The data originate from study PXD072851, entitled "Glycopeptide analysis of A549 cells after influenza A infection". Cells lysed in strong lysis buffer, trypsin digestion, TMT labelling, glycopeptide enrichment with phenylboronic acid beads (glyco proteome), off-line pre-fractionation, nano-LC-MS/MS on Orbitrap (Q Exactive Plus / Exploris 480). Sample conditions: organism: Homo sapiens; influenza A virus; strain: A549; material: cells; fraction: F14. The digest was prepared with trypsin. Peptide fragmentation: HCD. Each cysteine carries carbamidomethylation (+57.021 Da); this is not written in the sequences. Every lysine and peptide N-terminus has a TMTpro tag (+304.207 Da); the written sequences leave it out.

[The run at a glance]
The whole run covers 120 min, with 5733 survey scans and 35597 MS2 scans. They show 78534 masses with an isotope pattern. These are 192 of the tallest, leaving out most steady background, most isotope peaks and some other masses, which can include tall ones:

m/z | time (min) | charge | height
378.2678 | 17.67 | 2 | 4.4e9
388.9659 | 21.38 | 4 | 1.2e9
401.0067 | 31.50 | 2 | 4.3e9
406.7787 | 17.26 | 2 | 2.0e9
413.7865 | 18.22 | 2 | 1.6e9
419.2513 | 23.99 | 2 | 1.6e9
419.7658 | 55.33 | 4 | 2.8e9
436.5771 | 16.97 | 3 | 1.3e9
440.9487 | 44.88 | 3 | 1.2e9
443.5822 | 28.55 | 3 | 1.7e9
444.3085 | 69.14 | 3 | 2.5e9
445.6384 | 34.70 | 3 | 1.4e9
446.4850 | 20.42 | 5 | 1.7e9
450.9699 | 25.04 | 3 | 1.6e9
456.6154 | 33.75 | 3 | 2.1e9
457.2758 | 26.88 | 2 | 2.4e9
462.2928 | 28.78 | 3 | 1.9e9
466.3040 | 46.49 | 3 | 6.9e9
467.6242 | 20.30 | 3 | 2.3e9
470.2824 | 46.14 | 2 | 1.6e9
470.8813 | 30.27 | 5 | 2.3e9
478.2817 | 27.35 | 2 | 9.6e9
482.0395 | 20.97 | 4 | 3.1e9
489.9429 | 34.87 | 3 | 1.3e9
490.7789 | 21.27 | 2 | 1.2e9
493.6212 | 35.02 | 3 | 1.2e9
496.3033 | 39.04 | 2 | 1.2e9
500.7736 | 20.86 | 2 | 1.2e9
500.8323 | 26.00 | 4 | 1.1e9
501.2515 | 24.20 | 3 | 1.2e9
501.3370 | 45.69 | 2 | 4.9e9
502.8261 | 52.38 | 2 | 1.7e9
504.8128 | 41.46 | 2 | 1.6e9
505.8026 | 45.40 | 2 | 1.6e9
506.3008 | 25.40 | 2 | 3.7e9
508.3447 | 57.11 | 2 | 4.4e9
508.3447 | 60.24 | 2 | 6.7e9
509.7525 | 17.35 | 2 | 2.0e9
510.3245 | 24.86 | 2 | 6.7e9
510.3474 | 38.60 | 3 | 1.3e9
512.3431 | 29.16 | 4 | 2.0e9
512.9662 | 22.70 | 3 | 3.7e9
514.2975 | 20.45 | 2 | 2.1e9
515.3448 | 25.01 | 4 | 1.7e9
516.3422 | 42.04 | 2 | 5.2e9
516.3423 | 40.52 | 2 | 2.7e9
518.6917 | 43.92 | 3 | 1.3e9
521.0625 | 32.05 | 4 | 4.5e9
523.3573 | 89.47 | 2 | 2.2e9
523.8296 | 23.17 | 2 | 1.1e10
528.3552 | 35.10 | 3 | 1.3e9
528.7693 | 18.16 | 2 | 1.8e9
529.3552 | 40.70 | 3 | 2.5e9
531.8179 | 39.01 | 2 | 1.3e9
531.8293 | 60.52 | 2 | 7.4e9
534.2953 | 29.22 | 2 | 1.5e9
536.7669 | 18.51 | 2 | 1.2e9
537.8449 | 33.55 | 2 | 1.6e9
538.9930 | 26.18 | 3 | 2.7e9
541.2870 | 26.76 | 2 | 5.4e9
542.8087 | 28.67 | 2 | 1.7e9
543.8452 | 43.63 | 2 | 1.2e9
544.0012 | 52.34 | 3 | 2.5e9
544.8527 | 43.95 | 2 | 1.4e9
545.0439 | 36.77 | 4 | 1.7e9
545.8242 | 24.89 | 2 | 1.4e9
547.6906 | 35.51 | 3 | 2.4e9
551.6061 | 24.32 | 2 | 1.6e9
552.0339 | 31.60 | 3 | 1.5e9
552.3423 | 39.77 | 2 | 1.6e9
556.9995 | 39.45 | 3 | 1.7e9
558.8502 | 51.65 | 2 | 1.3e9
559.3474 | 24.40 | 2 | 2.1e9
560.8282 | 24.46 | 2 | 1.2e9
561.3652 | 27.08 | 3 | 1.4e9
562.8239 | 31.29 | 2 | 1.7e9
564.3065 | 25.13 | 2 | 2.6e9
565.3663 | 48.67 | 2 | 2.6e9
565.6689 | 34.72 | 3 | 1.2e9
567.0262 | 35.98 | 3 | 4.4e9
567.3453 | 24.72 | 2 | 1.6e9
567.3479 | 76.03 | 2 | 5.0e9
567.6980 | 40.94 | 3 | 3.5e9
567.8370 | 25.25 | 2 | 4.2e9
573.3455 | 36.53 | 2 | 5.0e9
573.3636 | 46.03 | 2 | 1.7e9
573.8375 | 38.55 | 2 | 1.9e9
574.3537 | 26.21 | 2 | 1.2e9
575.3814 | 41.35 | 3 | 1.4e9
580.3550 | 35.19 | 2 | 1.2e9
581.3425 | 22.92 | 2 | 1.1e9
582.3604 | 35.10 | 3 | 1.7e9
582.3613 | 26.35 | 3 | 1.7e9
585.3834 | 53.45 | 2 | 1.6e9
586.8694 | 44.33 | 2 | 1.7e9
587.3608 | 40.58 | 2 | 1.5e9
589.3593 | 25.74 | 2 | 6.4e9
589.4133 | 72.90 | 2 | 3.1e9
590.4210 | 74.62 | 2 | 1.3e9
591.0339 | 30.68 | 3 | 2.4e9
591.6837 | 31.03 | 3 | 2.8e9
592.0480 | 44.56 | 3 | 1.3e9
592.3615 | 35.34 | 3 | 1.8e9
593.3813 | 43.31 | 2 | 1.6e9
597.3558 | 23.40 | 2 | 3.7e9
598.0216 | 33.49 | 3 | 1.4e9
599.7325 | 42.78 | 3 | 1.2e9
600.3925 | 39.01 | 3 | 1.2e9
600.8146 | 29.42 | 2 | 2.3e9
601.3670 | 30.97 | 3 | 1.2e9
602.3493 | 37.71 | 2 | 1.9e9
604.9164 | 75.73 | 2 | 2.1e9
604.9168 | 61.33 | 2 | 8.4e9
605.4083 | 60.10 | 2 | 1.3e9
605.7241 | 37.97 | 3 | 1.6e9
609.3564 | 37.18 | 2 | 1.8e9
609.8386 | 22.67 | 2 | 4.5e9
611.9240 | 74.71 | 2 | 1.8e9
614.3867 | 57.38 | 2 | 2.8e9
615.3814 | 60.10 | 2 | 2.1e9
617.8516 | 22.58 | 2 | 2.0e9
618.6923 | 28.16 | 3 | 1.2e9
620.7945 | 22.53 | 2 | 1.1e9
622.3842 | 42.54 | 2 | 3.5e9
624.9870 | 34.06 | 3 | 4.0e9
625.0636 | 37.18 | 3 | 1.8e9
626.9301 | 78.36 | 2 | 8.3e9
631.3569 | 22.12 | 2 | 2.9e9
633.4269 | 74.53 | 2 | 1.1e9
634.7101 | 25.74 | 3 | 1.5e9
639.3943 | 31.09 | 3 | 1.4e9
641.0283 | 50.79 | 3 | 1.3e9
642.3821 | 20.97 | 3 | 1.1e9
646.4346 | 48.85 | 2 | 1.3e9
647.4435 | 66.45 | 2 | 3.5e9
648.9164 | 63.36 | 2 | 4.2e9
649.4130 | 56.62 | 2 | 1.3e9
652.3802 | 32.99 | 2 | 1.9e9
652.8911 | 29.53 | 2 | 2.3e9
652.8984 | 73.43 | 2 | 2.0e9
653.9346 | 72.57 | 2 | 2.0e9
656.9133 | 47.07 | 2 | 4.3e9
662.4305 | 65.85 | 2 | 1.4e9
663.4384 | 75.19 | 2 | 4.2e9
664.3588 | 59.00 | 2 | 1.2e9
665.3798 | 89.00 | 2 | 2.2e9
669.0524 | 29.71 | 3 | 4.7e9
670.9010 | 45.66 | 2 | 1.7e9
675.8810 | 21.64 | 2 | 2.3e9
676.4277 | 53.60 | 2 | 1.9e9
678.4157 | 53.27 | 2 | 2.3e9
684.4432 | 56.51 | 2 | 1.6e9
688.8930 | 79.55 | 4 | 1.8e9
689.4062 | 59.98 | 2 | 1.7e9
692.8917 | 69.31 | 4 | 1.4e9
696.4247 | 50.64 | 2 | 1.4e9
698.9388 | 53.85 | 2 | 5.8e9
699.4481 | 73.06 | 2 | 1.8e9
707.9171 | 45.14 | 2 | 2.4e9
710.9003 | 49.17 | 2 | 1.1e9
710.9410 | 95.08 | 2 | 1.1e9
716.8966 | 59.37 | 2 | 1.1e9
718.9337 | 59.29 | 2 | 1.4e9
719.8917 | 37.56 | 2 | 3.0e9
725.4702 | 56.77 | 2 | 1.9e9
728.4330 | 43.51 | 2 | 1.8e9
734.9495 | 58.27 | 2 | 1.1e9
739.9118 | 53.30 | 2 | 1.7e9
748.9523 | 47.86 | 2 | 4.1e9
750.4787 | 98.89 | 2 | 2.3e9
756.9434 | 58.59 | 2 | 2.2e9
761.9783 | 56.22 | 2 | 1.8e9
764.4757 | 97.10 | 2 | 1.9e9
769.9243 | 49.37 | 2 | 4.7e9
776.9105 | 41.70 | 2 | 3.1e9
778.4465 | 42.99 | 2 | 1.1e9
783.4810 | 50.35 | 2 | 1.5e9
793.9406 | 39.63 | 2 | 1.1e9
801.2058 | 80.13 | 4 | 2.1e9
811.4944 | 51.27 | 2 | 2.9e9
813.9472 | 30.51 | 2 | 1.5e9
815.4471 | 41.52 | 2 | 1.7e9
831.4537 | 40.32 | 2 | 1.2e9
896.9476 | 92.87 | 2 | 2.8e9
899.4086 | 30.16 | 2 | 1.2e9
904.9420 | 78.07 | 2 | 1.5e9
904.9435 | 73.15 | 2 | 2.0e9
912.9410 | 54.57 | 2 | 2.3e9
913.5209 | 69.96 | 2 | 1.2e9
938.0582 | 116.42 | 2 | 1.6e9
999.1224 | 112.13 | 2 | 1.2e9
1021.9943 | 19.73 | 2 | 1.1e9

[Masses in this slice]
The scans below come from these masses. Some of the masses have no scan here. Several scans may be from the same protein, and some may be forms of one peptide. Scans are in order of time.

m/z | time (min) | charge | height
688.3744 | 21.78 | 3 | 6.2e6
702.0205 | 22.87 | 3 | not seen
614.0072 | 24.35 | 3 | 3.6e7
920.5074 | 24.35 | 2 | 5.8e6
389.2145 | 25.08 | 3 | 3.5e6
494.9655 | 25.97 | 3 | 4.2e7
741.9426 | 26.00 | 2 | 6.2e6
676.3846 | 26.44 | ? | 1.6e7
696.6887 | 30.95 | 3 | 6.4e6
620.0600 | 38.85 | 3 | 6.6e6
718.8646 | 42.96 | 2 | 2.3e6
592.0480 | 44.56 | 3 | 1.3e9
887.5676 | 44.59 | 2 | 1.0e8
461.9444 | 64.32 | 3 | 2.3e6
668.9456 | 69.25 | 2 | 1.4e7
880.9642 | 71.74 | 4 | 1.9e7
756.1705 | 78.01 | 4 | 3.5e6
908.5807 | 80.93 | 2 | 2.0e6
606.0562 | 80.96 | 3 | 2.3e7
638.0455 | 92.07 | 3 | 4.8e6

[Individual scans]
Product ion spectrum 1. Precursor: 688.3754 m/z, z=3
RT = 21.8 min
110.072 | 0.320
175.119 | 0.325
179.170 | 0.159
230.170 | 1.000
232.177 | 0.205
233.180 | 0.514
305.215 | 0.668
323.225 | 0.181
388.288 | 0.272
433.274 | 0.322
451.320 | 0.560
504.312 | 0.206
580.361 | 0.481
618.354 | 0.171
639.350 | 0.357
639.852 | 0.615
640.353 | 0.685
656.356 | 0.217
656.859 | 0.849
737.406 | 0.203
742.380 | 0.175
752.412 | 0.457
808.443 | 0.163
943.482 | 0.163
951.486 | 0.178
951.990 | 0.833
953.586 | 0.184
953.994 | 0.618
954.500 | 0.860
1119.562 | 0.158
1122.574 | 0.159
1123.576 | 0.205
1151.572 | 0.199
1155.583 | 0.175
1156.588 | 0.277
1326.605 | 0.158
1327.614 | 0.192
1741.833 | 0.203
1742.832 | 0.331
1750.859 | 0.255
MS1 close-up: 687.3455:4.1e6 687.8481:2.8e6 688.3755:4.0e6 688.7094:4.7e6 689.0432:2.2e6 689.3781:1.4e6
Likeliest peptide: KSEEGGDGDEK (very high)
From: Plasma membrane calcium-transporting ATPase 1 (ATP2B1, P20020)
Assignments: 451.320 is y1 | 580.361 is y2 | 752.412 is y4 | 1326.605 is y10 | 953.586 is b3 | 656.356 is b7(2+) | 742.380 is b9(2+) | 305.215 is whole tag | 1327.614 is y10 iso1

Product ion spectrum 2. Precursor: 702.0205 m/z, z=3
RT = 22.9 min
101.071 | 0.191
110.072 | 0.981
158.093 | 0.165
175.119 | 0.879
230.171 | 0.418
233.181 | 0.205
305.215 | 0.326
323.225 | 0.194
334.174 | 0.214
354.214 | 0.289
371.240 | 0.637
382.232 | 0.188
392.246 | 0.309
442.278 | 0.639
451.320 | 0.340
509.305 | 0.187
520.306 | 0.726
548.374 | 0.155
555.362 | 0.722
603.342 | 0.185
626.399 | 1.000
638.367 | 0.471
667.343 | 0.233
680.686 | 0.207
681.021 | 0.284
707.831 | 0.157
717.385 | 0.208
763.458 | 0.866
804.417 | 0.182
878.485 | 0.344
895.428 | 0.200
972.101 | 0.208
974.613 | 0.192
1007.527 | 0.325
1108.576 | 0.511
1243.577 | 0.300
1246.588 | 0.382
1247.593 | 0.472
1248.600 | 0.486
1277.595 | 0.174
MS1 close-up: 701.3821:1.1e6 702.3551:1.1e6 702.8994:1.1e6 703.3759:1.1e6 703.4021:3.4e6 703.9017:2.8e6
Likeliest peptide: SQM[Oxidation]NSQTEDHALAPVR (very high)
From: Mitochondrial ribonuclease P catalytic subunit (PRORP, O15091)
Assignments: 175.119 is y1 | 371.240 is y3 | 442.278 is y4 | 555.362 is y5 | 626.399 is y6 | 763.458 is y7 | 382.232 is y7(2+) | 878.485 is y8 | 1007.527 is y9 | 1108.576 is y10 | 392.246 is b1 | 520.306 is b2 | 667.343 is b3 | 158.093 is y1-NH3 | 354.214 is y3-NH3 | 603.342 is b3-CH4SO | 717.385 is b4-CH4SO | 804.417 is b5-CH4SO | 1277.595 is b9-CH4SO | 680.686 is prec-CH4SO(3+) | 101.071 is immonium Q | 110.072 is immonium H | 305.215 is whole tag | 681.021 is prec-CH4SO(3+) iso1

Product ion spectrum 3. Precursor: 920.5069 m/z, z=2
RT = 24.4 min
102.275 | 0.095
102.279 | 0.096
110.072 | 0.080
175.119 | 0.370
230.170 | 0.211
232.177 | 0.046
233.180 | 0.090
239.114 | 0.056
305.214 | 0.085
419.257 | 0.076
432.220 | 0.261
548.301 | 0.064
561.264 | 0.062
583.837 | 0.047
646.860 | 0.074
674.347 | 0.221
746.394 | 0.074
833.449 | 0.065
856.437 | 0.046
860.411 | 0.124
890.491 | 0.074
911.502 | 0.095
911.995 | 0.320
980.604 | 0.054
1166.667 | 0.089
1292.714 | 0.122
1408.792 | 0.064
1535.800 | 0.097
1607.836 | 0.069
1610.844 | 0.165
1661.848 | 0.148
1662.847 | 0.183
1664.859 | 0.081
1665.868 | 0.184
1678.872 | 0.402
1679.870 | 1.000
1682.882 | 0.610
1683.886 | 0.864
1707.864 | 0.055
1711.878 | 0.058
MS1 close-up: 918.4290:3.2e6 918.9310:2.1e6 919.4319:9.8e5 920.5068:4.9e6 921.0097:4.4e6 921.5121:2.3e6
Likeliest peptide: NEKGEIEQER (very high)
From: Plasma membrane calcium-transporting ATPase 1 (ATP2B1, P20020) (or a close relative)
Assignments: 175.119 is y1 | 432.220 is y3 | 561.264 is y4 | 674.347 is y5 | 860.411 is y7 | 1292.714 is y8 | 646.860 is y8(2+) | 419.257 is b1 | 548.301 is b2 | 980.604 is b3 | 1166.667 is b5 | 583.837 is b5(2+) | 1408.792 is b7 | 833.449 is b9(2+) | 911.502 is prec-H2O(2+) | 911.995 is prec-NH3(2+) | 305.214 is whole tag

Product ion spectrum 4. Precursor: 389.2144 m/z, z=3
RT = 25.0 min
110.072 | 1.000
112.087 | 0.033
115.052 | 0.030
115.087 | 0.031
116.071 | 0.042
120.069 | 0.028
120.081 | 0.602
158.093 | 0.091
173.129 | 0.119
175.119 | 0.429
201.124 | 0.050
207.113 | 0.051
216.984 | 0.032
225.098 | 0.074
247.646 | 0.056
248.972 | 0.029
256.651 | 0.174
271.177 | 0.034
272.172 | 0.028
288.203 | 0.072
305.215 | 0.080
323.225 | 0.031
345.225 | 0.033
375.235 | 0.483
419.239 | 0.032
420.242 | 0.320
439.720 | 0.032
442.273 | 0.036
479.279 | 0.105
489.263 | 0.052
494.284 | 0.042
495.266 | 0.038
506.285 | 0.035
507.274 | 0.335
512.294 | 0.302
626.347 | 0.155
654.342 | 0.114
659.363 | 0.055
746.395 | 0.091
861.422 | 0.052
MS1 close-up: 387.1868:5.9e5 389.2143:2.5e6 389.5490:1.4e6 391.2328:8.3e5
Likeliest peptide: DSFHSLR (very high)
From: Protein max (MAX, P61244)
Assignments: 175.119 is y1 | 288.203 is y2 | 375.235 is y3 | 512.294 is y4 | 256.651 is y4(2+) | 659.363 is y5 | 746.395 is y6 | 420.242 is b1 | 507.274 is b2 | 654.342 is b3 | 439.720 is b5(2+) | 158.093 is y1-NH3 | 271.177 is y2-NH3 | 494.284 is y4-H2O | 495.266 is y4-NH3 | 247.646 is y4-H2O(2+) | 489.263 is b2-H2O | 479.279 is a2 | 626.347 is a3 | 173.129 is internal SL-CO | 201.124 is internal SL | 225.098 is internal HS | 110.072 is immonium H | 112.087 is immonium R-NH3 | 120.081 is immonium F | 305.215 is whole tag

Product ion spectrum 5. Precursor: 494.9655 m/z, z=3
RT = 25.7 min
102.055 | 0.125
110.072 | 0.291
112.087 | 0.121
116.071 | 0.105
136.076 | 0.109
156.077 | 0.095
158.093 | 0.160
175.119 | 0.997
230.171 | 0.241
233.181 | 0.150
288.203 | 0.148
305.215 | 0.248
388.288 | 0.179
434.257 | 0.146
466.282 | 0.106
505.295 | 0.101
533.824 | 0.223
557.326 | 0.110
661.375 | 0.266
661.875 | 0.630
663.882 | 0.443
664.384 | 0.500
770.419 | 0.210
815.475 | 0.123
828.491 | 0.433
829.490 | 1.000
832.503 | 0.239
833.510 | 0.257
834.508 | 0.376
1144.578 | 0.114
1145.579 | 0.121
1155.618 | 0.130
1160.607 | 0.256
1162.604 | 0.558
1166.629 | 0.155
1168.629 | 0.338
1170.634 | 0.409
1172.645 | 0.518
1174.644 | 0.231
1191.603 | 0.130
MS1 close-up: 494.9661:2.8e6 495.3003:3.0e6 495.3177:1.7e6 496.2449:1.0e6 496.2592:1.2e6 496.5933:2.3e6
Likeliest peptide: EAEKLER (high)
From: Ribosome biogenesis protein NOP53 (NOP53, Q9NZM5)
Assignments: 175.119 is y1 | 434.257 is b1 | 505.295 is b2 | 533.824 is b4(2+) | 158.093 is y1-NH3 | 102.055 is immonium E | 112.087 is immonium R-NH3 | 305.215 is whole tag

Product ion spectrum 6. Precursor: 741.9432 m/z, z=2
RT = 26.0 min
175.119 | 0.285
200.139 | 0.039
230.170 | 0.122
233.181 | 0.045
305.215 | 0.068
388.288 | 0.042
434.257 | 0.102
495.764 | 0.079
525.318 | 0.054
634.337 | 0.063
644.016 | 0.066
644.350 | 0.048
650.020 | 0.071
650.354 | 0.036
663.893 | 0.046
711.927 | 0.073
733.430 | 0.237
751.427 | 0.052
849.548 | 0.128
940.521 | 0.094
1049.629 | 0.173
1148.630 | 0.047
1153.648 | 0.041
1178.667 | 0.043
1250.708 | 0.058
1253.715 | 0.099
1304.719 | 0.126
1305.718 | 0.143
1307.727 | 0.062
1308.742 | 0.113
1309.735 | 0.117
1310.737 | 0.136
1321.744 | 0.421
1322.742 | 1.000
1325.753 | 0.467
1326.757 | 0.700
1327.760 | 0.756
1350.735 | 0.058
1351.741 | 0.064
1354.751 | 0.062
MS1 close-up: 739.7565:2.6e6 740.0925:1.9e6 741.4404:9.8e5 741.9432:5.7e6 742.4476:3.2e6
Likeliest peptide: EAEKLER (moderate); or EEAKLER (very low)
Different peptides fit this precursor.
From: Ribosome biogenesis protein NOP53 (NOP53, Q9NZM5), if the peptide is right
Assignments (best match): 175.119 is y1 | 849.548 is y4 | 1049.629 is y6 | 525.318 is y6(2+) | 434.257 is b1 | 634.337 is b3 | 733.430 is prec-NH3(2+) | 305.215 is whole tag

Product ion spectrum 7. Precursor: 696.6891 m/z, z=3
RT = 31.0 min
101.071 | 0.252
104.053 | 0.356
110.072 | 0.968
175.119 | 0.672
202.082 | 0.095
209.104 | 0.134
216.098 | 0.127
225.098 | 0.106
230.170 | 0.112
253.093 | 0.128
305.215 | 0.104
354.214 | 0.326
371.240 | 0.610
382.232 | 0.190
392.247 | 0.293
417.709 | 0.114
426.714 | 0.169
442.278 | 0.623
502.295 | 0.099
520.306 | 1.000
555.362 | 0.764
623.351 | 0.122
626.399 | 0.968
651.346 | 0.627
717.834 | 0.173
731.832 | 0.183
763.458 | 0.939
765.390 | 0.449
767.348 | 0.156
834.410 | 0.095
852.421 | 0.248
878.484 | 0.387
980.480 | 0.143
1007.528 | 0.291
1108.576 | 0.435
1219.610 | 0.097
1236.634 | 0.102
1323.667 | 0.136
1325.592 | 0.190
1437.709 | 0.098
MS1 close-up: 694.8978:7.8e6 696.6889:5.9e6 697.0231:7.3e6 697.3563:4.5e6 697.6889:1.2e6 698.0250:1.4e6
Compared with scan 2, the neutral mass is about 15.99 Da lighter. Shared peaks include scan 2's y4, y5, y6, y7, y7(2+), y8, y9 and y10. Shifted by that mass: that scan's b3 to 651.346.
Likeliest peptide: SQMNSQTEDHALAPVR (very high)
From: Mitochondrial ribonuclease P catalytic subunit (PRORP, O15091)
Assignments: 175.119 is y1 | 371.240 is y3 | 442.278 is y4 | 555.362 is y5 | 626.399 is y6 | 763.458 is y7 | 382.232 is y7(2+) | 878.484 is y8 | 1007.528 is y9 | 1108.576 is y10 | 1236.634 is y11 | 1323.667 is y12 | 1437.709 is y13 | 392.247 is b1 | 520.306 is b2 | 651.346 is b3 | 765.390 is b4 | 852.421 is b5 | 980.480 is b6 | 1325.592 is b9 | 731.832 is b10(2+) | 767.348 is b11(2+) | 354.214 is y3-NH3 | 1219.610 is y11-NH3 | 502.295 is b2-H2O | 834.410 is b5-H2O | 623.351 is a3 | 202.082 is internal NS | 209.104 is internal HA | 216.098 is internal SQ | 225.098 is internal DH-CO | 253.093 is internal DH | 101.071 is immonium Q | 104.053 is immonium M | 110.072 is immonium H | 305.215 is whole tag

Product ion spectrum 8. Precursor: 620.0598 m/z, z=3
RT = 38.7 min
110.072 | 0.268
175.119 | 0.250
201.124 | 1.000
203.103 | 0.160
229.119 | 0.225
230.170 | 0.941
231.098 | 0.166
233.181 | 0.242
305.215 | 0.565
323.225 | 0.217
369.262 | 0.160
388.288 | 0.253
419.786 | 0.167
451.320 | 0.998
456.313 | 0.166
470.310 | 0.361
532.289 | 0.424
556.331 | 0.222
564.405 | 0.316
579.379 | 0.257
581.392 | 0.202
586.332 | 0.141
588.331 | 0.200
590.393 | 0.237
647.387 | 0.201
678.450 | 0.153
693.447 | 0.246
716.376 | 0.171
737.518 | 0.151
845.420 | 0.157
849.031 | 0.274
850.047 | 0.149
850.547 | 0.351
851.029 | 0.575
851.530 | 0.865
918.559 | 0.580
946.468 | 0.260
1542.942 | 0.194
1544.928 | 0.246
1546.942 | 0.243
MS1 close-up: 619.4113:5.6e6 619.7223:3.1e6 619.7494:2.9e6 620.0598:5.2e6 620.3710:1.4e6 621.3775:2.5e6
Likeliest peptide: KTTPQELK at M+1 (very high)
From: Mitochondrial ribonuclease P catalytic subunit (PRORP, O15091)
Assignments: 451.320 is y1 | 564.405 is y2 | 693.447 is y3 | 918.559 is y5 | 737.518 is b1 | 369.262 is b1(2+) | 419.786 is b2(2+) | 470.310 is b3(2+) | 647.387 is b6(2+) | 305.215 is whole tag

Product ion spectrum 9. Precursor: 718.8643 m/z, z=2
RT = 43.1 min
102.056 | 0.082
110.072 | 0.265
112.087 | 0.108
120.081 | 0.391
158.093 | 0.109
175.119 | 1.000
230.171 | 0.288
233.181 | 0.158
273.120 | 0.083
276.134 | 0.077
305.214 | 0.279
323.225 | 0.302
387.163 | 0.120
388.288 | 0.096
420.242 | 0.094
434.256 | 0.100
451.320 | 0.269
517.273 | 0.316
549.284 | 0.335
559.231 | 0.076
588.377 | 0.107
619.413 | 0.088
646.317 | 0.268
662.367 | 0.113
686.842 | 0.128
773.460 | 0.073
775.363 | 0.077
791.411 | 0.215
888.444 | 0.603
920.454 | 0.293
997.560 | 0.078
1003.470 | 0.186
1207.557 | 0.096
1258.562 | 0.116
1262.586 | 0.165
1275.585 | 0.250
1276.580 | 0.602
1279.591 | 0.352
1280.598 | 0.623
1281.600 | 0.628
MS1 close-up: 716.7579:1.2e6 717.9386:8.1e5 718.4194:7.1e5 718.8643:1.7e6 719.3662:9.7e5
Likeliest peptide: EDLQ[Deamidated]ELNDR (very high)
From: Prelamin-A/C (LMNA, P02545)
Assignments: 175.119 is y1 | 517.273 is y4 | 646.317 is y5 | 775.363 is y6 | 888.444 is y7 | 1003.470 is y8 | 434.256 is b1 | 549.284 is b2 | 662.367 is b3 | 791.411 is b4 | 920.454 is b5 | 158.093 is y1-NH3 | 273.120 is y2-NH3 | 387.163 is y3-NH3 | 102.056 is immonium E | 112.087 is immonium R-NH3 | 305.214 is whole tag

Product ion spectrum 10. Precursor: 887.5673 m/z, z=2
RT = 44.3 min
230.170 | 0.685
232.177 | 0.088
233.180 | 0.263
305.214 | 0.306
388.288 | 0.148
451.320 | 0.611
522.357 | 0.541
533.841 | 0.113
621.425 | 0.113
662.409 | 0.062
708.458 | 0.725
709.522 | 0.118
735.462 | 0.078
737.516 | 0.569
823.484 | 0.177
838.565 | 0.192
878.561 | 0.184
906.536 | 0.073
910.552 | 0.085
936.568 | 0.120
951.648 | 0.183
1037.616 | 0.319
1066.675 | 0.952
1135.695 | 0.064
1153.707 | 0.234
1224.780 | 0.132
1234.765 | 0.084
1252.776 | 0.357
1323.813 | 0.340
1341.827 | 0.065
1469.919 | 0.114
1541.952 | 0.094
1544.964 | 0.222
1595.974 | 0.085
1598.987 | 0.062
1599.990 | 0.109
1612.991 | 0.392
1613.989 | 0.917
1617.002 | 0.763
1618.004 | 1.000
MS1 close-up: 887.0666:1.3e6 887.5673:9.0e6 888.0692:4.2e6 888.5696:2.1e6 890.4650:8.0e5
Likeliest peptide: KTLDSVAK (very high)
From: Prelamin-A/C (LMNA, P02545)
Assignments: 451.320 is y1 | 522.357 is y2 | 621.425 is y3 | 708.458 is y4 | 823.484 is y5 | 936.568 is y6 | 1037.616 is y7 | 737.516 is b1 | 838.565 is b2 | 951.648 is b3 | 1066.675 is b4 | 533.841 is b4(2+) | 1153.707 is b5 | 1252.776 is b6 | 1323.813 is b7 | 662.409 is b7(2+) | 1135.695 is b5-H2O | 1234.765 is b6-H2O | 709.522 is a1 | 1224.780 is a6 | 878.561 is prec-H2O(2+) | 305.214 is whole tag

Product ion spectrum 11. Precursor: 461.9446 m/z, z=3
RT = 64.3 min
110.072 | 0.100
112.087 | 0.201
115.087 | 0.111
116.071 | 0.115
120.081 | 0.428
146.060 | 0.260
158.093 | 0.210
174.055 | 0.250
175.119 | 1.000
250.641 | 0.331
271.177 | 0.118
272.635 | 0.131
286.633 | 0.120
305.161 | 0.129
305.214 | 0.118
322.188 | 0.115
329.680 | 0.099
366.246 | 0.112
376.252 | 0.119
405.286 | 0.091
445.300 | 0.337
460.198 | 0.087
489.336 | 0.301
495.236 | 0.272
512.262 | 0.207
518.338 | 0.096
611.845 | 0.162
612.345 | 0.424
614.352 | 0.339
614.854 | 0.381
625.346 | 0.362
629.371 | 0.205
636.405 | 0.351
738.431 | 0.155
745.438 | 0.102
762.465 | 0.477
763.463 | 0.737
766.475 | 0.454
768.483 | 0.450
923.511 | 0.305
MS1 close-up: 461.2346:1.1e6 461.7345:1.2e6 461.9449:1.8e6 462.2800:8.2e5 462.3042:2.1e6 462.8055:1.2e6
Likeliest peptide: RGQILW[Trp->Kynurenin]FR (high)
From: Plasma membrane calcium-transporting ATPase 1 (ATP2B1, P20020) (or a close relative)
Assignments: 175.119 is y1 | 322.188 is y2 | 512.262 is y3 | 625.346 is y4 | 738.431 is y5 | 923.511 is y7 | 518.338 is b2 | 158.093 is y1-NH3 | 305.161 is y2-NH3 | 495.236 is y3-NH3 | 629.371 is b3-NH3 | 112.087 is immonium R-NH3 | 120.081 is immonium F | 305.214 is whole tag

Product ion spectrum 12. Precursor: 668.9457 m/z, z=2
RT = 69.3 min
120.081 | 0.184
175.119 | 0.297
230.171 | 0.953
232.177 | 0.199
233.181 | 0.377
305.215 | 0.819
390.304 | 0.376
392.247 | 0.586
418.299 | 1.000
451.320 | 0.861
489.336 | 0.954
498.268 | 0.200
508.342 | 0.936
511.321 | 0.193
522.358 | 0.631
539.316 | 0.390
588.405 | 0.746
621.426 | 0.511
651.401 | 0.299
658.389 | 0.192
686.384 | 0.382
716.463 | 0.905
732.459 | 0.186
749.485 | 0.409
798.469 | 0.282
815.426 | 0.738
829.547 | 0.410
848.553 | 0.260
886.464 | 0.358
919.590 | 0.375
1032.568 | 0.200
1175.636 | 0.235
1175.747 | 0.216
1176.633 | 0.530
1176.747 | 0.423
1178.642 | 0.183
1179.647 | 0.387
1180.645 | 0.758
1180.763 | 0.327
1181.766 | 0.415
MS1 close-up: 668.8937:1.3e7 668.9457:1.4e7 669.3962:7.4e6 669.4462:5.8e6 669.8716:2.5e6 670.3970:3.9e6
Likeliest peptide: LAVQIGK (very high)
From: Plasma membrane calcium-transporting ATPase 1 (ATP2B1, P20020) (or a close relative)
Assignments: 451.320 is y1 | 508.342 is y2 | 621.426 is y3 | 749.485 is y4 | 848.553 is y5 | 919.590 is y6 | 418.299 is b1 | 489.336 is b2 | 588.405 is b3 | 716.463 is b4 | 829.547 is b5 | 732.459 is y4-NH3 | 390.304 is a1 | 305.215 is whole tag

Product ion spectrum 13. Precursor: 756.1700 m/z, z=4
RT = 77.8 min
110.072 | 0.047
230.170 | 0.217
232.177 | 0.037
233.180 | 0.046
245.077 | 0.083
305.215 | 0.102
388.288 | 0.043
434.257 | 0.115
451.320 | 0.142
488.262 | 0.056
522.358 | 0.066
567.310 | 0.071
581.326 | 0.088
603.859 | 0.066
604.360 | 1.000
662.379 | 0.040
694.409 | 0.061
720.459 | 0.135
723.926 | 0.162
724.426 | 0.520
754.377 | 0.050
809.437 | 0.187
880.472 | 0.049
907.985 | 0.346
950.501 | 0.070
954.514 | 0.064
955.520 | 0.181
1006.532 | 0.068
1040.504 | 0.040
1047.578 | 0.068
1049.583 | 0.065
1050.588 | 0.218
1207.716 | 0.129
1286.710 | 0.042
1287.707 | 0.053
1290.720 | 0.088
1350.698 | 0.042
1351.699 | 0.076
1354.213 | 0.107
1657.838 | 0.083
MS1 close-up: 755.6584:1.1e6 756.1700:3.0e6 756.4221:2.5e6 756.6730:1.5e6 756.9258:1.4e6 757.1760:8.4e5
Likeliest peptide: EFIDACLNKDPSFRPTAK (very high)
From: Serine/threonine-protein kinase 26 (STK26, Q9P289)
Assignments: 451.320 is y1 | 522.358 is y2 | 720.459 is y4 | 1207.716 is y8 | 604.360 is y8(2+) | 434.257 is b1 | 581.326 is b2 | 694.409 is b3 | 809.437 is b4 | 880.472 is b5 | 1040.504 is b6 | 907.985 is b10(2+) | 488.262 is internal PSFR | 662.379 is internal NKD | 305.215 is whole tag

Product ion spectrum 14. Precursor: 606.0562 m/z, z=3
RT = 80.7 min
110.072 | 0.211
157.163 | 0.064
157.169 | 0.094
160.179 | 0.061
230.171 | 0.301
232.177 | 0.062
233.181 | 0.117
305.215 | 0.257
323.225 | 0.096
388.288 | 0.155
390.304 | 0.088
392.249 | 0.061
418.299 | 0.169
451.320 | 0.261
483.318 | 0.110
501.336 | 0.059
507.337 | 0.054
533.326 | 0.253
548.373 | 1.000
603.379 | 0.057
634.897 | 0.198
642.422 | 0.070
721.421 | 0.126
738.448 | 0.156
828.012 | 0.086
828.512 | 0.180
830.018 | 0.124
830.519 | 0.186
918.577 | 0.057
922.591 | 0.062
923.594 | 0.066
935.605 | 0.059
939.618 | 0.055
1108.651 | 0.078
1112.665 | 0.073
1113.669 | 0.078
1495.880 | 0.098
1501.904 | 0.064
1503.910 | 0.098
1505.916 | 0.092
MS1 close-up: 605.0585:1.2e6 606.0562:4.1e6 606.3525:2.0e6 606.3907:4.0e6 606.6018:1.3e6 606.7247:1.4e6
Likeliest peptide: IDKIW[Trp->Kynurenin]PK (low); or LDKIW[Trp->Kynurenin]PK (very low)
Mass alone cannot separate the I and L versions.
From: Plasma membrane calcium-transporting ATPase 1 (ATP2B1, P20020) (or a close relative)
Assignments (best match): 451.320 is y1 | 548.373 is y2 | 738.448 is y3 | 642.422 is y5(2+) | 418.299 is b1 | 533.326 is b2 | 483.318 is b3(2+) | 634.897 is b5(2+) | 721.421 is y3-NH3 | 390.304 is a1 | 305.215 is whole tag

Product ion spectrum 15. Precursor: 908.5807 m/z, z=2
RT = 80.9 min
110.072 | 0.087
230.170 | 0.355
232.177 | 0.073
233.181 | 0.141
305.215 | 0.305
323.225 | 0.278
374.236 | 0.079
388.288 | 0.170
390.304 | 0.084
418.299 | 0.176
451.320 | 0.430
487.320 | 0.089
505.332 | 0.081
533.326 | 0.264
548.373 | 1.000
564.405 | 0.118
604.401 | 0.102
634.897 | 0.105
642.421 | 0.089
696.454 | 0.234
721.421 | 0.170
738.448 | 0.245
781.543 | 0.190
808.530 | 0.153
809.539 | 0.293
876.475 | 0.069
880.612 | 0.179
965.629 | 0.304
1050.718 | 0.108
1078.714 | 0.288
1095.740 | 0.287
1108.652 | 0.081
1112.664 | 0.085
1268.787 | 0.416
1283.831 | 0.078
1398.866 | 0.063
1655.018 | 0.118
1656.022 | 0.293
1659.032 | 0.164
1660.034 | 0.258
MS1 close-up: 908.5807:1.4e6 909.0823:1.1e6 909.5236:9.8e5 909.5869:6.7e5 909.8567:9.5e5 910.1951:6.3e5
Likeliest peptide: IDKIW[Trp->Kynurenin]PK (low); or LDKIW[Trp->Kynurenin]PK (very low)
Mass alone cannot separate the I and L versions.
From: Plasma membrane calcium-transporting ATPase 1 (ATP2B1, P20020) (or a close relative)
Assignments (best match): 451.320 is y1 | 548.373 is y2 | 738.448 is y3 | 1283.831 is y5 | 642.421 is y5(2+) | 1398.866 is y6 | 418.299 is b1 | 533.326 is b2 | 965.629 is b3 | 1078.714 is b4 | 1268.787 is b5 | 634.897 is b5(2+) | 721.421 is y3-NH3 | 390.304 is a1 | 505.332 is a2 | 1050.718 is a4 | 305.215 is whole tag

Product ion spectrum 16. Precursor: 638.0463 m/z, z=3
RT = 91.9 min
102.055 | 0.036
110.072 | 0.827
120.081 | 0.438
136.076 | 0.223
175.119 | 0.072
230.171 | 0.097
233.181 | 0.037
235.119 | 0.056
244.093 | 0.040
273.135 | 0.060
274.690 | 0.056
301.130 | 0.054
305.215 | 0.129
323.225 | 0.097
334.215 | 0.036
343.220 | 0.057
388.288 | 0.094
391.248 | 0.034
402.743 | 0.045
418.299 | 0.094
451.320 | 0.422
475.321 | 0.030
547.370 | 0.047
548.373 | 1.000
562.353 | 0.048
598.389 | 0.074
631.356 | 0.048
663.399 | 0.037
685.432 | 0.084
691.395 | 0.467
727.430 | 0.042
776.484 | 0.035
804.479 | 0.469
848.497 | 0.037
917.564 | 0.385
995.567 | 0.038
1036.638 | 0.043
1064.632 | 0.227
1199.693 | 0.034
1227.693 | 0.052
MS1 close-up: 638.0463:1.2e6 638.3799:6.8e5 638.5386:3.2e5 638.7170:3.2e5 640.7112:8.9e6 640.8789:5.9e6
Likeliest peptide: LGSEILFYHPK (very high)
From: TATA box-binding protein-associated factor RNA polymerase I subunit A (TAF1A, Q15573)
Assignments: 451.320 is y1 | 548.373 is y2 | 274.690 is y2(2+) | 685.432 is y3 | 343.220 is y3(2+) | 848.497 is y4 | 995.567 is y5 | 418.299 is b1 | 475.321 is b2 | 562.353 is b3 | 691.395 is b4 | 804.479 is b5 | 917.564 is b6 | 1064.632 is b7 | 1227.693 is b8 | 663.399 is a4 | 776.484 is a5 | 1036.638 is a7 | 1199.693 is a8 | 235.119 is internal HP | 273.135 is internal YH-CO | 301.130 is internal YH | 102.055 is immonium E | 110.072 is immonium H | 120.081 is immonium F | 136.076 is immonium Y | 305.215 is whole tag

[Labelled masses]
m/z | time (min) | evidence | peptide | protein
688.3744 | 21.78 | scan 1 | KSEEGGDGDEK | ATP2B1
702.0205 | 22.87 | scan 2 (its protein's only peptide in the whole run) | SQM[Oxidation]NSQTEDHALAPVR | PRORP (rests on one peptide)
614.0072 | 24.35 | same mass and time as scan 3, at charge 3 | NEKGEIEQER | ATP2B1 (or a close relative)
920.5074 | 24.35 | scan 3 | NEKGEIEQER | ATP2B1 (or a close relative)
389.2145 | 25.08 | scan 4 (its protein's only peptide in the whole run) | DSFHSLR | MAX (rests on one peptide)
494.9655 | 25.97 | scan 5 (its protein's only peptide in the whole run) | EAEKLER | NOP53 (rests on one peptide)
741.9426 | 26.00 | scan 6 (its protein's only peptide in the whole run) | EAEKLER (uncertain) | NOP53, if the peptide is right (rests on one peptide)
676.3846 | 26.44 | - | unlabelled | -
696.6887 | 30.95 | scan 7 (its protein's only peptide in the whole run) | SQMNSQTEDHALAPVR | PRORP (rests on one peptide)
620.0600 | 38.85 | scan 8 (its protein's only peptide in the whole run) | KTTPQELK at M+1 | PRORP (rests on one peptide)
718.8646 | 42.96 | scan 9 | EDLQ[Deamidated]ELNDR | LMNA
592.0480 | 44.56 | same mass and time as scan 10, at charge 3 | KTLDSVAK | LMNA
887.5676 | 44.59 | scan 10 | KTLDSVAK | LMNA
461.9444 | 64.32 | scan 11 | RGQILW[Trp->Kynurenin]FR | ATP2B1 (or a close relative)
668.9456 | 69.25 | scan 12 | LAVQIGK | ATP2B1 (or a close relative)
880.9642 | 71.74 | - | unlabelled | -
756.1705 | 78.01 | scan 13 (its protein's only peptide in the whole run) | EFIDACLNKDPSFRPTAK | STK26 (rests on one peptide)
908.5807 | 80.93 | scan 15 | IDKIW[Trp->Kynurenin]PK (I or L uncertain) | ATP2B1 (or a close relative)
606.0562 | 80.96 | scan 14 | IDKIW[Trp->Kynurenin]PK (I or L uncertain) | ATP2B1 (or a close relative)
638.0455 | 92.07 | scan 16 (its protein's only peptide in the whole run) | LGSEILFYHPK | TAF1A (rests on one peptide)

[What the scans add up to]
- Scans 1, 3, 11, 12, 14 and 15: 5 peptides of Plasma membrane calcium-transporting ATPase 1 (ATP2B1, P20020). These scans cover residues 337-347, 369-375, 745-761 and 1102-1109 of its 1220 residues. 4 of the peptides could also come from a close relative.
- Scans 2, 7 and 8: 2 peptides of Mitochondrial ribonuclease P catalytic subunit (PRORP, O15091). These scans cover residues 94-109 and 385-392 of its 583 residues.
- Scans 9 and 10: 2 peptides of Prelamin-A/C (LMNA, P02545). These scans cover residues 33-41 and 90-97 of its 664 residues.